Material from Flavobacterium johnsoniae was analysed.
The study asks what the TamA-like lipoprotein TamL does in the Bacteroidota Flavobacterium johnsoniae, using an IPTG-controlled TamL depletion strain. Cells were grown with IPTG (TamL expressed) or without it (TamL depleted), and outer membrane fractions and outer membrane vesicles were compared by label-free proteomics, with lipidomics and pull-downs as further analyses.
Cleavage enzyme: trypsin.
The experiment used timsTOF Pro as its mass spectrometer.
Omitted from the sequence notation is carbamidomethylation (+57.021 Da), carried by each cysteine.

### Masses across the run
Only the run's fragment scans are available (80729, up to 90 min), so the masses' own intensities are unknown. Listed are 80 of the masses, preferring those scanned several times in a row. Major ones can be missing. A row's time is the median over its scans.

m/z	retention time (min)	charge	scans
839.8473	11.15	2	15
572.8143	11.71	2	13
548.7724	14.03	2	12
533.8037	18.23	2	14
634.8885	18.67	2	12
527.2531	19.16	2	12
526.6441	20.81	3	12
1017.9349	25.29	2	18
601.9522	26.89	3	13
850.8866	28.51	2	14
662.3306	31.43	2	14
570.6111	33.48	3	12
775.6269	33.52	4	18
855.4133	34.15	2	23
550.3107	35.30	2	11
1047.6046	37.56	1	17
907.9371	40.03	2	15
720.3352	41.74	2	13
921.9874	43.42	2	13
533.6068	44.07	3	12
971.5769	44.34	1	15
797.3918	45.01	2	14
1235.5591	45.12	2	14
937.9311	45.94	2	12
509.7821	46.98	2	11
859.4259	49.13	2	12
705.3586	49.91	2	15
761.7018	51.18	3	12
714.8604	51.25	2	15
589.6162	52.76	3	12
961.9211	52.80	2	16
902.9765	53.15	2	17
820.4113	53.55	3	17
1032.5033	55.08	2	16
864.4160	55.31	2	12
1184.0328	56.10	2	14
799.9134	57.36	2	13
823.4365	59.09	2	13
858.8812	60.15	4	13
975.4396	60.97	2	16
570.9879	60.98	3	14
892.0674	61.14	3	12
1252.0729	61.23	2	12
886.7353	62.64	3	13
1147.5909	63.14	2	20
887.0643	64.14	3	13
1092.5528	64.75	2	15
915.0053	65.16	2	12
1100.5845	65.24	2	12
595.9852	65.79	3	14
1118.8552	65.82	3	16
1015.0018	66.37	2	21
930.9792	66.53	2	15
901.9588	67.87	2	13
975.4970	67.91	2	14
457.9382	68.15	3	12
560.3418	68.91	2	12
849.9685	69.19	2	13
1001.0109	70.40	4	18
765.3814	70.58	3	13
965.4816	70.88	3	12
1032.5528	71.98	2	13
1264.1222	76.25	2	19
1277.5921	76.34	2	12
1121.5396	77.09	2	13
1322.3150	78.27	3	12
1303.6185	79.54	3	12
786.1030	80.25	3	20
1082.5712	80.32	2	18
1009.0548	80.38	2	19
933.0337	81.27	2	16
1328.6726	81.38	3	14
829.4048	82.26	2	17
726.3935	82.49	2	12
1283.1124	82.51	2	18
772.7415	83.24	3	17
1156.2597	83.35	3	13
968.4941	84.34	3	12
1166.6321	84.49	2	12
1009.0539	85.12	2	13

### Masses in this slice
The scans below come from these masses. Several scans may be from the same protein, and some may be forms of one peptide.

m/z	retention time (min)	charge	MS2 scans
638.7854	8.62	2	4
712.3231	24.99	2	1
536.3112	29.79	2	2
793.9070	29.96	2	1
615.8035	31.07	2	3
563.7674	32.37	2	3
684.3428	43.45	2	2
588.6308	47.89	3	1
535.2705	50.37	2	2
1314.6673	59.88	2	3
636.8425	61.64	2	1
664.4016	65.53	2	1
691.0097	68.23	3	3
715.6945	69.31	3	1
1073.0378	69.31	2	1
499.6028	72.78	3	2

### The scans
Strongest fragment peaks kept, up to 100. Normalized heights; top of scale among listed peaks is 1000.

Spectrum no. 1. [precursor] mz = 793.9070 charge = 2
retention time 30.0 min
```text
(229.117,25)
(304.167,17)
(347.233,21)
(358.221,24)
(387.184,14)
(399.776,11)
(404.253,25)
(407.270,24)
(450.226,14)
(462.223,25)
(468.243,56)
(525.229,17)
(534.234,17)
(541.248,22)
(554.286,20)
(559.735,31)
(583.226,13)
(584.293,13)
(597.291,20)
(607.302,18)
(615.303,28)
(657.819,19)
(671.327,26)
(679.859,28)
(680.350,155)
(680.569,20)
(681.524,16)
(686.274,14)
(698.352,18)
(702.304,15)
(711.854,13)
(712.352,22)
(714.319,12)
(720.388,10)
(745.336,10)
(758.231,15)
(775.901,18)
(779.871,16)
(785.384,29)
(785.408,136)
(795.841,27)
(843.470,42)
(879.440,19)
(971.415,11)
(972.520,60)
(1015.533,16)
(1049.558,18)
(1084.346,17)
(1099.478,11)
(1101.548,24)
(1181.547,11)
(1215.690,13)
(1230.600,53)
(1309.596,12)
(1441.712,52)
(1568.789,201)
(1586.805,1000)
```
Sequence: EVKEEEGEHIFIK
Confidence in the match: confident
Marked peaks:
b2 229.117
y3 407.270
b4-H2O 468.243
b9-H2O(2+) 525.229
b9(2+) 534.234
b5-H2O 597.291
y10-NH3(2+) 607.302
b5 615.303
y11-NH3(2+) 671.327
y11(2+) 679.859
b12-H2O(2+) 711.854
b12-NH3(2+) 712.352
y12-H2O(2+) 720.388
precursor-NH3(2+) 785.384
y7 843.470
y8 972.520
y9 1101.548
y10 1230.600
b11-H2O 1309.596
precursor 1586.805

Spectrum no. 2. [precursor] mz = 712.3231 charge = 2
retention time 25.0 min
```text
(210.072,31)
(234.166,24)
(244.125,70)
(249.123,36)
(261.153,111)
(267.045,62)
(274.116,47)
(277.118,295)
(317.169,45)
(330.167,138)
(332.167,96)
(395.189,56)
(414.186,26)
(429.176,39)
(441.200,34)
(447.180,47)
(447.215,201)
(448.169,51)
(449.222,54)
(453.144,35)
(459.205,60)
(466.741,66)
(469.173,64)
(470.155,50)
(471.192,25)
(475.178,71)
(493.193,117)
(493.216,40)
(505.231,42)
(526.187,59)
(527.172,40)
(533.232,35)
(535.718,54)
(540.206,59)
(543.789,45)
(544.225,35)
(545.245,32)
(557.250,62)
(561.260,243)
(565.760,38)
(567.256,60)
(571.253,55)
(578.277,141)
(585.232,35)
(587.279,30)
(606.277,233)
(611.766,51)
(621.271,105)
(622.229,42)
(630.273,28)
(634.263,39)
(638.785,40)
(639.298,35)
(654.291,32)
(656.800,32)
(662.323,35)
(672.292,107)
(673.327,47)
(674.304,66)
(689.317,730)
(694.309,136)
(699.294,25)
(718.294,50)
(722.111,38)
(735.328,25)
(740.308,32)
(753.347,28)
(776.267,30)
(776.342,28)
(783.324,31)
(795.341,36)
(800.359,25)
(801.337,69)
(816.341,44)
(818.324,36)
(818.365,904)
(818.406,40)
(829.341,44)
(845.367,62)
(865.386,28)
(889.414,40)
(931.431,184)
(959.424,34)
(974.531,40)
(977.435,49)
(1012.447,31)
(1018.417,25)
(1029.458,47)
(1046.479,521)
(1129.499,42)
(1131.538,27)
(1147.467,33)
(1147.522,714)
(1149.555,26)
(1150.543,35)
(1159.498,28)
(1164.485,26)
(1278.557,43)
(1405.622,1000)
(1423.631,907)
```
Sequence: FETDLEQNDANK
Confidence in the match: confident
Marked peaks:
y2-NH3 244.125
a2 249.123
y2 261.153
b2 277.118
int TDL 330.167
y4 447.215
int ETDL 459.205
b4-H2O 475.178
b4 493.193
y5 561.260
y10-NH3(2+) 565.760
b5 606.277
y11-NH3(2+) 630.273
y11(2+) 638.785
y6-NH3 672.292
y6 689.317
b6 735.328
y7-H2O 800.359
y7-NH3 801.337
y7 818.365
b7-H2O 845.367
y8 931.431
b8-H2O 959.424
b8 977.435
y9-NH3 1029.458
y9 1046.479
y10-H2O 1129.499
y10 1147.522
precursor 1423.631

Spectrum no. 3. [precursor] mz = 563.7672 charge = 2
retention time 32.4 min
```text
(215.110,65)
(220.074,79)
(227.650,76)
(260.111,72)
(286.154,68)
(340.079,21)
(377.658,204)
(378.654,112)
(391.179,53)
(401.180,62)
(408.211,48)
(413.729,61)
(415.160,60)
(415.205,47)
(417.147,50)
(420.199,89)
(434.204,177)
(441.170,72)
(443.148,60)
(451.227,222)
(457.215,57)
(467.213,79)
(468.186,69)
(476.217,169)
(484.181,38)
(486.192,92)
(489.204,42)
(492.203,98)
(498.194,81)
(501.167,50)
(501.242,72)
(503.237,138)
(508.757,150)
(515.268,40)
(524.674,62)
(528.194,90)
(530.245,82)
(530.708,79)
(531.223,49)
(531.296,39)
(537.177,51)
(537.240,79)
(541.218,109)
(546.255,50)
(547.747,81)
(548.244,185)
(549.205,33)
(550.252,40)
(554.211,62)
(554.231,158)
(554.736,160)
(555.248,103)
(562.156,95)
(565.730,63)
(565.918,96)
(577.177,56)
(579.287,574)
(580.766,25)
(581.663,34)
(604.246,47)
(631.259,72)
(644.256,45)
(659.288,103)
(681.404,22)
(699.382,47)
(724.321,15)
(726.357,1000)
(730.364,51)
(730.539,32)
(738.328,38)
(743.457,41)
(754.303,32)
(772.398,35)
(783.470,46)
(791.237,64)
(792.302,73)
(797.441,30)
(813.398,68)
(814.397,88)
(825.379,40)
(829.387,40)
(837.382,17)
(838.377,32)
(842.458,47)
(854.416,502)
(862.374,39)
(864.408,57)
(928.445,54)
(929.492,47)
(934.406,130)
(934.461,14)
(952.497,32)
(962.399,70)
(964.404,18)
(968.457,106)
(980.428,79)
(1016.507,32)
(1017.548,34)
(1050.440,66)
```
Sequence: SANQFQFER
Confidence in the match: confident
Marked peaks:
y2-H2O 286.154
b4 401.180
y3-NH3 434.204
y3 451.227
y7-NH3(2+) 476.217
b5-NH3 531.223
b5 548.244
precursor-NH3(2+) 555.248
y4 579.287
y5 726.357
y6-NH3 837.382
y6 854.416
b8-H2O 934.406
y7 968.457

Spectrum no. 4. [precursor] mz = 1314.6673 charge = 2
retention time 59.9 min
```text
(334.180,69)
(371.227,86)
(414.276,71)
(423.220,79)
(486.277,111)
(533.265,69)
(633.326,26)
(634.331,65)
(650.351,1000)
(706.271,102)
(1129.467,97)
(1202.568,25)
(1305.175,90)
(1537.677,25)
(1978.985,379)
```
Sequence: SSKYIAWPLQGWQATFGGGDHPPK
Confidence in the match: tentative
Marked peaks:
b6-NH3 633.326
b6 650.351
b18 1978.985

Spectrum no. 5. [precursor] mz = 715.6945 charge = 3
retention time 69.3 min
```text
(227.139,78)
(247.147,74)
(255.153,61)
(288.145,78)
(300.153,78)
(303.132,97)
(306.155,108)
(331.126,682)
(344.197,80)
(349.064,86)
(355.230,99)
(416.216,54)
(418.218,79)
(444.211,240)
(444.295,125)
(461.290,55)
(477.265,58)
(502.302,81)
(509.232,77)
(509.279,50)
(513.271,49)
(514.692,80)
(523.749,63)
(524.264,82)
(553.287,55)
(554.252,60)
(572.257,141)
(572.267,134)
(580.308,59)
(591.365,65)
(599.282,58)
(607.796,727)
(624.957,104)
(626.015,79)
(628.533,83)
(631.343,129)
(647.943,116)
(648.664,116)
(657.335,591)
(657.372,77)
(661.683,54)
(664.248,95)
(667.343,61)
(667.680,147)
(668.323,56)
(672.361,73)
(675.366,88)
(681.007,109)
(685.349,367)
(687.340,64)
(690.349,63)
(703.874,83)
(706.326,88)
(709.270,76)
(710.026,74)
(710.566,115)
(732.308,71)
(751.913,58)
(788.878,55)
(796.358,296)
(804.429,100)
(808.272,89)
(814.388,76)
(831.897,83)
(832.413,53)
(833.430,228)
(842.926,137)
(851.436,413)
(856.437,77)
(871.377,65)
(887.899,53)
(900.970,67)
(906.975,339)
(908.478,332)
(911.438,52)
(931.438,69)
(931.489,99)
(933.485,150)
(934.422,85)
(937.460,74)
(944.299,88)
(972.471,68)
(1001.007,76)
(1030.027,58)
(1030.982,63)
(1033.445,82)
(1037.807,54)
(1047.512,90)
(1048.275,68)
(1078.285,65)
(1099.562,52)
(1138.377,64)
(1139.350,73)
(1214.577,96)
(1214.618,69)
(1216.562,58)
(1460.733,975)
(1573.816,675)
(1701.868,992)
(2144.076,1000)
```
Sequence: SGGEIQLFVPAHLGYGSNGNK
Confidence in the match: confident
Marked peaks:
int GEI 300.153
a4 303.132
int PAH 306.155
b4 331.126
int FVP 344.197
a5 416.216
b5 444.211
int IQLF 502.302
y10(2+) 523.749
b6-H2O 554.252
b6 572.267
y12-NH3(2+) 599.282
y12(2+) 607.796
y13(2+) 657.335
b7-H2O 667.343
y19(3+) 667.680
b7-NH3 668.323
b13(2+) 675.366
b7 685.349
b14(2+) 703.874
precursor-NH3(3+) 710.026
y8 796.358
a8 804.429
b8 832.413
y16-NH3(2+) 842.926
y16(2+) 851.436
b9 931.489
y19(2+) 1001.007
b11 1099.562
y12 1214.577
y14 1460.733
y15 1573.816
y16 1701.868

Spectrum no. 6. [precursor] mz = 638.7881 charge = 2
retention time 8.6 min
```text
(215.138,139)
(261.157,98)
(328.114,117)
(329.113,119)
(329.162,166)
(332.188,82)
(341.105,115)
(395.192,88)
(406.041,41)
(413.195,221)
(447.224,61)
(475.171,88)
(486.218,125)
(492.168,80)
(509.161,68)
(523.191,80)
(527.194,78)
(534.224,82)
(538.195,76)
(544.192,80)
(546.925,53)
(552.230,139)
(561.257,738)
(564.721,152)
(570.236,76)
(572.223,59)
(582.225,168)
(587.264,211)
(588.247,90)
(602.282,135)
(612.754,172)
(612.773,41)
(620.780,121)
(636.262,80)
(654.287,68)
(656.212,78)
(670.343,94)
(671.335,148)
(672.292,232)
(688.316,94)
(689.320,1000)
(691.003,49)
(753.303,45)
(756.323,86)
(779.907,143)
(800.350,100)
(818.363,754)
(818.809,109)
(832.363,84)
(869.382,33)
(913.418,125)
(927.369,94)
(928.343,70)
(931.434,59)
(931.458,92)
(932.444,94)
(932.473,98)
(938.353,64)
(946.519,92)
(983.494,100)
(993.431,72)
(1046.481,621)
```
Compared with scan 2, this peptide measures about 147.07 Da lighter. Shared peaks include scan 2's y2, y4, y5, y6, y7 and y9. Shifted by that mass: scan 2's b6 to 588.247 (b5 here).
Sequence: ETDLEQNDANK
Confidence in the match: confident
Marked peaks:
y2 261.157
b3-H2O 328.114
y3 332.188
y4 447.224
int DLEQ 486.218
y5 561.257
b5-H2O 570.236
b5 588.247
y6-NH3 672.292
y6 689.320
y7-H2O 800.350
y7 818.363
b8-H2O 927.369
b8-NH3 928.343
y8 931.458
y9 1046.481

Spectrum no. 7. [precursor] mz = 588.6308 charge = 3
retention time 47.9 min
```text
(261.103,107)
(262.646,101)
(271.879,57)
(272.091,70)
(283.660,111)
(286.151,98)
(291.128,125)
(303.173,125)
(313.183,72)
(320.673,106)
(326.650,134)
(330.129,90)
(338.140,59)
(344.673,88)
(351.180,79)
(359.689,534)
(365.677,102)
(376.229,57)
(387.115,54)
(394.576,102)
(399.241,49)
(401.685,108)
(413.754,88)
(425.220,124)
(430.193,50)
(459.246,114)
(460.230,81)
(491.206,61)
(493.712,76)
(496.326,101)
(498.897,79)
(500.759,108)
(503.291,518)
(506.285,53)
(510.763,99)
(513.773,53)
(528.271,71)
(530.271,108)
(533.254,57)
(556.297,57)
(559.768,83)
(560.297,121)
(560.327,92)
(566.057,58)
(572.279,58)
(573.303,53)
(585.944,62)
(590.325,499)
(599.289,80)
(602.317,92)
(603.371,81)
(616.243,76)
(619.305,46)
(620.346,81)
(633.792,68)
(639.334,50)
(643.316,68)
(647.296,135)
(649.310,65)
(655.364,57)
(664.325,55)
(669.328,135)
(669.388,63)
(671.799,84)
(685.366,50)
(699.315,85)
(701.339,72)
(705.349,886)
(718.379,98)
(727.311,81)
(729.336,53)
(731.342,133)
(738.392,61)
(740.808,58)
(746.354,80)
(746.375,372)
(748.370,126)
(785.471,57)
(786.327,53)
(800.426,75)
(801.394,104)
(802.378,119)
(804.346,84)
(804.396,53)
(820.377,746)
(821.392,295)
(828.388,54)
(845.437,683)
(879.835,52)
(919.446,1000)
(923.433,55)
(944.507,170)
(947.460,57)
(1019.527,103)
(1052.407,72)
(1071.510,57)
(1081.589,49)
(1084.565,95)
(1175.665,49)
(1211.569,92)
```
Sequence: MKLNCVVVDDSSIQR
Confidence in the match: confident
Marked peaks:
y2-NH3 286.151
y2 303.173
int VDD 330.129
y6-NH3(2+) 344.673
y3-NH3 399.241
y7-H2O(2+) 401.685
y8(2+) 460.230
y9-H2O(2+) 500.759
y4 503.291
b9(2+) 530.271
y5-NH3 573.303
y5 590.325
a5 619.305
b5 647.296
y6 705.349
b6-NH3 729.336
b6 746.375
y7-H2O 802.378
y7 820.377
b7 845.437
y8 919.446
b8 944.507

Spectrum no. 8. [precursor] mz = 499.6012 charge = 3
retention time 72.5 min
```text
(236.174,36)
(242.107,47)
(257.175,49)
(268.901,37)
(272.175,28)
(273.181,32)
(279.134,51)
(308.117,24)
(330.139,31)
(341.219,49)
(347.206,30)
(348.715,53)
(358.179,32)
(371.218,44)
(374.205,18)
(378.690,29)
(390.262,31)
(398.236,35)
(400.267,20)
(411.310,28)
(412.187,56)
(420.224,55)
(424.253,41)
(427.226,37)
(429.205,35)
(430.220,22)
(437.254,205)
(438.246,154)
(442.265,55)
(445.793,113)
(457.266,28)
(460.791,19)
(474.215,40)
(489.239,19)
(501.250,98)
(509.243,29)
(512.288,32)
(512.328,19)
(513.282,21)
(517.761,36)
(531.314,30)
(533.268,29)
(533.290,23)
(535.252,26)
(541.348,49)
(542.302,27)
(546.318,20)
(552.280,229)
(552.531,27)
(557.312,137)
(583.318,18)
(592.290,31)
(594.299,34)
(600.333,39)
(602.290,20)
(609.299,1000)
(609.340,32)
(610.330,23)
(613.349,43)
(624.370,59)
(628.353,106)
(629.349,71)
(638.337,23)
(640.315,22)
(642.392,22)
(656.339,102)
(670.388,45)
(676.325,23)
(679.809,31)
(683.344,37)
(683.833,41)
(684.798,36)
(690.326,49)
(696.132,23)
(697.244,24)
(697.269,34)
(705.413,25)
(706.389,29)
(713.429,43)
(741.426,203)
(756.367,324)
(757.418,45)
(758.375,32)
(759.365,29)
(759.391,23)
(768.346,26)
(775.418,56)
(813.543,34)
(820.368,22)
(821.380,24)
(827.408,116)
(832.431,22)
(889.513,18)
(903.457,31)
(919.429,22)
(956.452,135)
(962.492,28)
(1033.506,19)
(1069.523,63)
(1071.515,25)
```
Sequence: IKWIEAFGDYVR
Confidence in the match: confident
Marked peaks:
b6(2+) 371.218
y6(2+) 378.690
a3 400.267
y3-NH3 420.224
y3 437.254
y4-NH3 535.252
b4 541.348
y4 552.280
int KWIE 557.312
y5 609.299
a5 642.392
b5 670.388
y11-H2O(2+) 683.344
y11-NH3(2+) 683.833
a6 713.429
b6 741.426
y6 756.367
y7 827.408
y8 956.452
y9 1069.523

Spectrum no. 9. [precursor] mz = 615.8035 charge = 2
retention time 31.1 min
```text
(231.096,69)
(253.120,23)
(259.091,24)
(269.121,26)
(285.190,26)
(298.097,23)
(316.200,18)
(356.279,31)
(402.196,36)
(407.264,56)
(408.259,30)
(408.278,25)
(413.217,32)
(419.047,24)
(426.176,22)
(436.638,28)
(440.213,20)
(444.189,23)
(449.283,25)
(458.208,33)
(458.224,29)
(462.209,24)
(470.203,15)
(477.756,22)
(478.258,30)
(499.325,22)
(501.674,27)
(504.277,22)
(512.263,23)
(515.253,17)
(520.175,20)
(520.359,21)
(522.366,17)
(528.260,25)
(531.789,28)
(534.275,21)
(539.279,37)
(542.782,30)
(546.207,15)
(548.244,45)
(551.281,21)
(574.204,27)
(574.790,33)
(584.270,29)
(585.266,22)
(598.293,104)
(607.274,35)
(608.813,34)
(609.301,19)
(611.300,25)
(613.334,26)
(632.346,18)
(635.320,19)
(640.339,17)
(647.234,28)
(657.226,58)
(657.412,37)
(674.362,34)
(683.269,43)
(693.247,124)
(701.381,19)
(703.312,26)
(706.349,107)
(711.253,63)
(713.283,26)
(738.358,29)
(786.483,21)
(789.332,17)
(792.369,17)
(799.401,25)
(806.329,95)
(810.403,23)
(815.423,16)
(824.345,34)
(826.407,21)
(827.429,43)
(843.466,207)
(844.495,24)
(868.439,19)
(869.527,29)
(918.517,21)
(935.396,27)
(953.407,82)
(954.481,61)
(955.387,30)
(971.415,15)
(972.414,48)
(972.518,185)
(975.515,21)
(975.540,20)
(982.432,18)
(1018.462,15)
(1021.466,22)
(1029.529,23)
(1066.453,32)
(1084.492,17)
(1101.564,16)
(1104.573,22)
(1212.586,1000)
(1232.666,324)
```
Compared with scan 1, this peptide measures about 356.21 Da lighter. Shared peaks include that scan's y3, y7, y8 and y9. Moved by the same mass: that scan's b5 to 259.091 (b2 here).
Sequence: EEEGEHIFIK
Confidence in the match: confident
Marked peaks:
a2 231.096
b2 259.091
y3 407.264
y8-H2O(2+) 477.756
y4 520.359
a5 546.207
y9(2+) 551.281
b5 574.204
y5 657.412
a6 683.269
b6-H2O 693.247
b6 711.253
b7-H2O 806.329
b7 824.345
y7 843.466
b8-H2O 953.407
b8 971.415
y8 972.518
b9 1084.492
y9 1101.564

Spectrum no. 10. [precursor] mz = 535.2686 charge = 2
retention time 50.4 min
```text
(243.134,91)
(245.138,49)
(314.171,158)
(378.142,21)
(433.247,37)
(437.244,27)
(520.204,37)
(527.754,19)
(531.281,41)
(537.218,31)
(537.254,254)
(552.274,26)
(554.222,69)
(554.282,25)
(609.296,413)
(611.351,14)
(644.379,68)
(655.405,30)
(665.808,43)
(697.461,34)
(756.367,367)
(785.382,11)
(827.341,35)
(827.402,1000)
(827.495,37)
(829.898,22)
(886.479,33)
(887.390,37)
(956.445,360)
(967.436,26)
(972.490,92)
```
Relative to scan 8, the neutral mass is about 427.26 Da lighter. The peaks in common include that scan's y3, y4, y5, y6, y7 and y8. Shifted by that mass: that scan's b5 to 243.134 (b2 here), b6 to 314.171 (b3 here).
Sequence: IEAFGDYVR
Confidence in the match: confident
Marked peaks:
b2 243.134
b3 314.171
y3 437.244
y4 552.274
y5 609.296
y6 756.367
y7 827.402
y8 956.445

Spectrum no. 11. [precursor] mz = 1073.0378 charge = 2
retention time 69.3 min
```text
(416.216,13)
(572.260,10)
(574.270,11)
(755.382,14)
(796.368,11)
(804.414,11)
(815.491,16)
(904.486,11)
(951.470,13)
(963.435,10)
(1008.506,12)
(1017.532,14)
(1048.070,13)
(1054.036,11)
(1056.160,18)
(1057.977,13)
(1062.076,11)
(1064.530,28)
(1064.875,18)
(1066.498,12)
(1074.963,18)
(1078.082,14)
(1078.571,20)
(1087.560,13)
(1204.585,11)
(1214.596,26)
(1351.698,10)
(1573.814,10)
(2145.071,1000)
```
Same neutral mass as scan 5, in a different charge state and at about the same time. The peaks in common include scan 5's b6, y8, y12 and y15.
Sequence: SGGEIQLFVPAHLGYGSNGNK
Confidence in the match: tentative
Marked peaks:
b6 572.260
y8 796.368
precursor-NH3(2+) 1064.530
y12 1214.596
y15 1573.814
precursor 2145.071

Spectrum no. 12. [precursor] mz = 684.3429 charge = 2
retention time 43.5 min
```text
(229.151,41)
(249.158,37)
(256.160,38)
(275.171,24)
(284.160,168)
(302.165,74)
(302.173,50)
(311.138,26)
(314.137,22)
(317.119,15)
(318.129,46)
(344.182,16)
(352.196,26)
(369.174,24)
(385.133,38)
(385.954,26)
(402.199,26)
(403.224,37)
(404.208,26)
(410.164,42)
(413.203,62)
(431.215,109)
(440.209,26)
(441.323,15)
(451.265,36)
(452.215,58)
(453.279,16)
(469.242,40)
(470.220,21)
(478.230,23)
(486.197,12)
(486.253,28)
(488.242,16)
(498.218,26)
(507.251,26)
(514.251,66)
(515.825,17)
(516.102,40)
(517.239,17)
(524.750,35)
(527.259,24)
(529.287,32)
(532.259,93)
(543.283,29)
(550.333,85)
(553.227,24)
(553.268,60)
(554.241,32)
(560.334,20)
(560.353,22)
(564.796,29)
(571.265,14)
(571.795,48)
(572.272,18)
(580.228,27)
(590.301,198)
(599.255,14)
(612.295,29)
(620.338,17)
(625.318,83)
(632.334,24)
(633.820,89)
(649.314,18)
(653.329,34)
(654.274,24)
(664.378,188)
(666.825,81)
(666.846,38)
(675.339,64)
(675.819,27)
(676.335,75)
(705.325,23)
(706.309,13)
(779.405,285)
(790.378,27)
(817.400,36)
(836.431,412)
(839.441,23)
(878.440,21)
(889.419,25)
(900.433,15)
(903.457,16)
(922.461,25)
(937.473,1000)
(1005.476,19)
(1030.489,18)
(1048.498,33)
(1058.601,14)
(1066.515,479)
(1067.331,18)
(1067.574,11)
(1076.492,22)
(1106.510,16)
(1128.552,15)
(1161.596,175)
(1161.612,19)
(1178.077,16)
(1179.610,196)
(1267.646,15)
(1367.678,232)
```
Sequence: TSLETGDNVYLR
Confidence in the match: confident
Marked peaks:
b3-H2O 284.160
b3 302.173
int LET 344.182
b4-H2O 413.203
b4 431.215
y3 451.265
y8(2+) 469.242
b5-H2O 514.251
y9-H2O(2+) 524.750
b5 532.259
y4 550.333
b6-H2O 571.265
y10(2+) 590.301
y11-NH3(2+) 625.318
y11(2+) 633.820
y5 664.378
precursor-H2O(2+) 675.339
precursor-NH3(2+) 675.819
y6 779.405
y7 836.431
y8 937.473
y9-H2O 1048.498
y9 1066.515
y10-H2O 1161.596
y10 1179.610
precursor 1367.678

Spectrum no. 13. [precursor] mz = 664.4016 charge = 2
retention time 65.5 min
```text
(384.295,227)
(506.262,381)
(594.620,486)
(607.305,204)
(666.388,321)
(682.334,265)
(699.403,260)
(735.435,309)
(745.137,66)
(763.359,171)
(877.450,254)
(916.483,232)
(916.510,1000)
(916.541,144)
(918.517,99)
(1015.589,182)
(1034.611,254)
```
Sequence: ALKVPVITPDFK
Confidence in the match: fairly confident
Marked peaks:
y4 506.262
y5 607.305
y8 916.510
y9 1015.589
b10 1034.611

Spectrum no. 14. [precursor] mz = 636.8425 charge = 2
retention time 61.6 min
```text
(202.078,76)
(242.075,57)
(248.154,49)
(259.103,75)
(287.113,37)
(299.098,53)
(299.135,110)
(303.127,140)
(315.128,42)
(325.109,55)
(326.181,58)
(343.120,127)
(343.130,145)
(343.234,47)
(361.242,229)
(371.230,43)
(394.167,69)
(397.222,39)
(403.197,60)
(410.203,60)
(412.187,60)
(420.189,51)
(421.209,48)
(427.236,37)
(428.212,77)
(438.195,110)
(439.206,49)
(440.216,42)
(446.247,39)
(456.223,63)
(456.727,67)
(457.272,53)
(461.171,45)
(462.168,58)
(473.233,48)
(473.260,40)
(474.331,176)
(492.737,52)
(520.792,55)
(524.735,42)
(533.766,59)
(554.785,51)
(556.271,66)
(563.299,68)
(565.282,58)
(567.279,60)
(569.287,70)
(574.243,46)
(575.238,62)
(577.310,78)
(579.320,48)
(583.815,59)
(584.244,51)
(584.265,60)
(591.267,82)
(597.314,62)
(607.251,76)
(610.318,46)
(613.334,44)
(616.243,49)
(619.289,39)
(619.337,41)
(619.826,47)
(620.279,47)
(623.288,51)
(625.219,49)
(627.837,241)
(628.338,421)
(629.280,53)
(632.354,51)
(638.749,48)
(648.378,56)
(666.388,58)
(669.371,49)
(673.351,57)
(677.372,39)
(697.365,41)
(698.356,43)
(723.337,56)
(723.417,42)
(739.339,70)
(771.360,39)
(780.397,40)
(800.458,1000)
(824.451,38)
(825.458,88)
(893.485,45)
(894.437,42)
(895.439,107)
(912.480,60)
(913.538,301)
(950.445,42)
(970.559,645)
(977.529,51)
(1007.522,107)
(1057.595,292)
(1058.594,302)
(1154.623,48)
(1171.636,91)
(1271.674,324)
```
Sequence: TNSGLYYIITK
Confidence in the match: confident
Marked peaks:
int NSG 259.103
b3 303.127
b4-NH3 343.120
y3-H2O 343.234
y3 361.242
int SGLY 421.209
int LYY 440.216
y7(2+) 457.272
b5 473.233
y4 474.331
y9-NH3(2+) 520.792
y10-H2O(2+) 577.310
precursor-H2O(2+) 627.837
precursor-NH3(2+) 628.338
y6 800.458
b8-H2O 894.437
y7 913.538
y8 970.559
b9-H2O 1007.522
y9 1057.595
y9+i 1058.594
y10-NH3 1154.623
y10 1171.636

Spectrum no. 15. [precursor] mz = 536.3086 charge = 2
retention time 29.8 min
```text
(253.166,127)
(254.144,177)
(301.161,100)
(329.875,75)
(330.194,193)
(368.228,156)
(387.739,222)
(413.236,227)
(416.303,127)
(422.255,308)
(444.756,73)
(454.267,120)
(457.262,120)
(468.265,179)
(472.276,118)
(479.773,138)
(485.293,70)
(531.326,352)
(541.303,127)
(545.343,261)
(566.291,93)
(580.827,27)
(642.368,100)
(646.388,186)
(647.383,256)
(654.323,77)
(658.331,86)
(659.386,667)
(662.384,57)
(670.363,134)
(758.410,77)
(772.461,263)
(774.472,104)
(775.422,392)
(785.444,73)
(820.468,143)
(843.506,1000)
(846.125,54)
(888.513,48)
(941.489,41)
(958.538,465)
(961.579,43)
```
Sequence: LDALQDKLR
Confidence in the match: confident
Marked peaks:
y5(2+) 330.194
b4 413.236
y3 416.303
y7(2+) 422.255
y8(2+) 479.773
y4 531.326
b5 541.303
y5-NH3 642.368
y5 659.386
y6 772.461
y7 843.506
y8-NH3 941.489
y8 958.538

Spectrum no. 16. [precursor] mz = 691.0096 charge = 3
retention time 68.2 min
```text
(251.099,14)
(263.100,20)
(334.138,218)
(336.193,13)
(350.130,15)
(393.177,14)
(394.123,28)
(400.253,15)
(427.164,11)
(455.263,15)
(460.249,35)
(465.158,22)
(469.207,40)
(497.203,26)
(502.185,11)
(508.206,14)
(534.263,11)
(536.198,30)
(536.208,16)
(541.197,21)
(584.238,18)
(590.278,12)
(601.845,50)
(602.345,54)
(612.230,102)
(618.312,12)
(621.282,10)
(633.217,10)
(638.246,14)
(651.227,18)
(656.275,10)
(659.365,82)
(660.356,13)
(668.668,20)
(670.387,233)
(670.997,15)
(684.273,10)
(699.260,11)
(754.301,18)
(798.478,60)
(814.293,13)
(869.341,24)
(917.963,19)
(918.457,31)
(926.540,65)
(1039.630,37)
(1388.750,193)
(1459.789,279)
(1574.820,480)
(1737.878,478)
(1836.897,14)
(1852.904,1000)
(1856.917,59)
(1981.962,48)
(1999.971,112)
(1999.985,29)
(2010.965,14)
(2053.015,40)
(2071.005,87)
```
Sequence: AFDYDAADYLQKPIAVDR
Confidence in the match: confident
Marked peaks:
int FD 263.100
b3 334.138
int DYD 394.123
y8-NH3(2+) 455.263
y4 460.249
int DYDA 465.158
a4 469.207
b4 497.203
a5 584.238
y10(2+) 601.845
y10(2+)+i 602.345
b5 612.230
y11(2+) 659.365
y6 670.387
b7 754.301
y7 798.478
b8 869.341
y16-H2O(2+) 917.963
y16-H2O(2+)+i 918.457
y8 926.540
y9 1039.630
y12 1388.750
y13 1459.789
y14 1574.820
y15 1737.878
y16 1852.904
y17-H2O 1981.962
y17 1999.971
precursor 2071.005

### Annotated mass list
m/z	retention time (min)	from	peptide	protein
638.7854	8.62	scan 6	ETDLEQNDANK	Lipoprotein (A0A1M5NWZ3)
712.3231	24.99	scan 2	FETDLEQNDANK	Lipoprotein (A0A1M5NWZ3)
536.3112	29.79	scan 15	LDALQDKLR	Fjoh_4905
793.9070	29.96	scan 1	EVKEEEGEHIFIK	Two component transcriptional regulator, LytTR family (A5FE78)
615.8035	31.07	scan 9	EEEGEHIFIK	Two component transcriptional regulator, LytTR family (A5FE78)
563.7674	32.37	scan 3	SANQFQFER	Uncharacterized protein (A5FKT6)
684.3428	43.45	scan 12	TSLETGDNVYLR	DNA-binding protein HU-beta (A0A1B2TXU4)
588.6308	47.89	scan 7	MKLNCVVVDDSSIQR	Two component transcriptional regulator, LytTR family (A5FE78)
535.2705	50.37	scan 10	IEAFGDYVR	Two component transcriptional regulator, LytTR family (A5FE78)
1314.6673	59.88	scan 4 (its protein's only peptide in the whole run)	SSKYIAWPLQGWQATFGGGDHPPK (uncertain)	Glutathione S-transferase class-mu 26 kDa isozyme (P08515), if the peptide is right (rests on one peptide)
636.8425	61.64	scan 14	TNSGLYYIITK	Peptidyl-prolyl cis-trans isomerase (A0A1M5JKE0)
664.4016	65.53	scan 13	ALKVPVITPDFK	Fjoh_4905
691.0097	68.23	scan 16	AFDYDAADYLQKPIAVDR	Two component transcriptional regulator, LytTR family (A5FE78)
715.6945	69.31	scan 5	SGGEIQLFVPAHLGYGSNGNK	Peptidyl-prolyl cis-trans isomerase (A0A1M5JKE0)
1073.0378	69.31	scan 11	SGGEIQLFVPAHLGYGSNGNK (uncertain)	Peptidyl-prolyl cis-trans isomerase (A0A1M5JKE0), if the peptide is right
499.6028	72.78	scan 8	IKWIEAFGDYVR	Two component transcriptional regulator, LytTR family (A5FE78)

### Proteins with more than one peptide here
- Scans 1, 7, 8, 9, 10 and 16: 6 peptides of Two component transcriptional regulator, LytTR family (Fjoh_3483, A5FE78). These scans cover residues 1-15, 89-106, 123-135 and 148-159 of its 231 residues.
- Scans 2 and 6: 2 peptides of Lipoprotein (SAMN05444388_105153, A0A1M5NWZ3). These scans cover residues 65-76 of its 135 residues.
- Scans 5 and 14: 2 peptides of Peptidyl-prolyl cis-trans isomerase (SAMN05444388_102578, A0A1M5JKE0). These scans cover residues 49-59 and 138-158 of its 176 residues. Scan 11 may belong here too.
- Scans 13 and 15: 2 peptides of UPF0246 protein Fjoh_4905 (Fjoh_4905, A5FA67). These scans cover residues 101-109 and 181-192 of its 252 residues.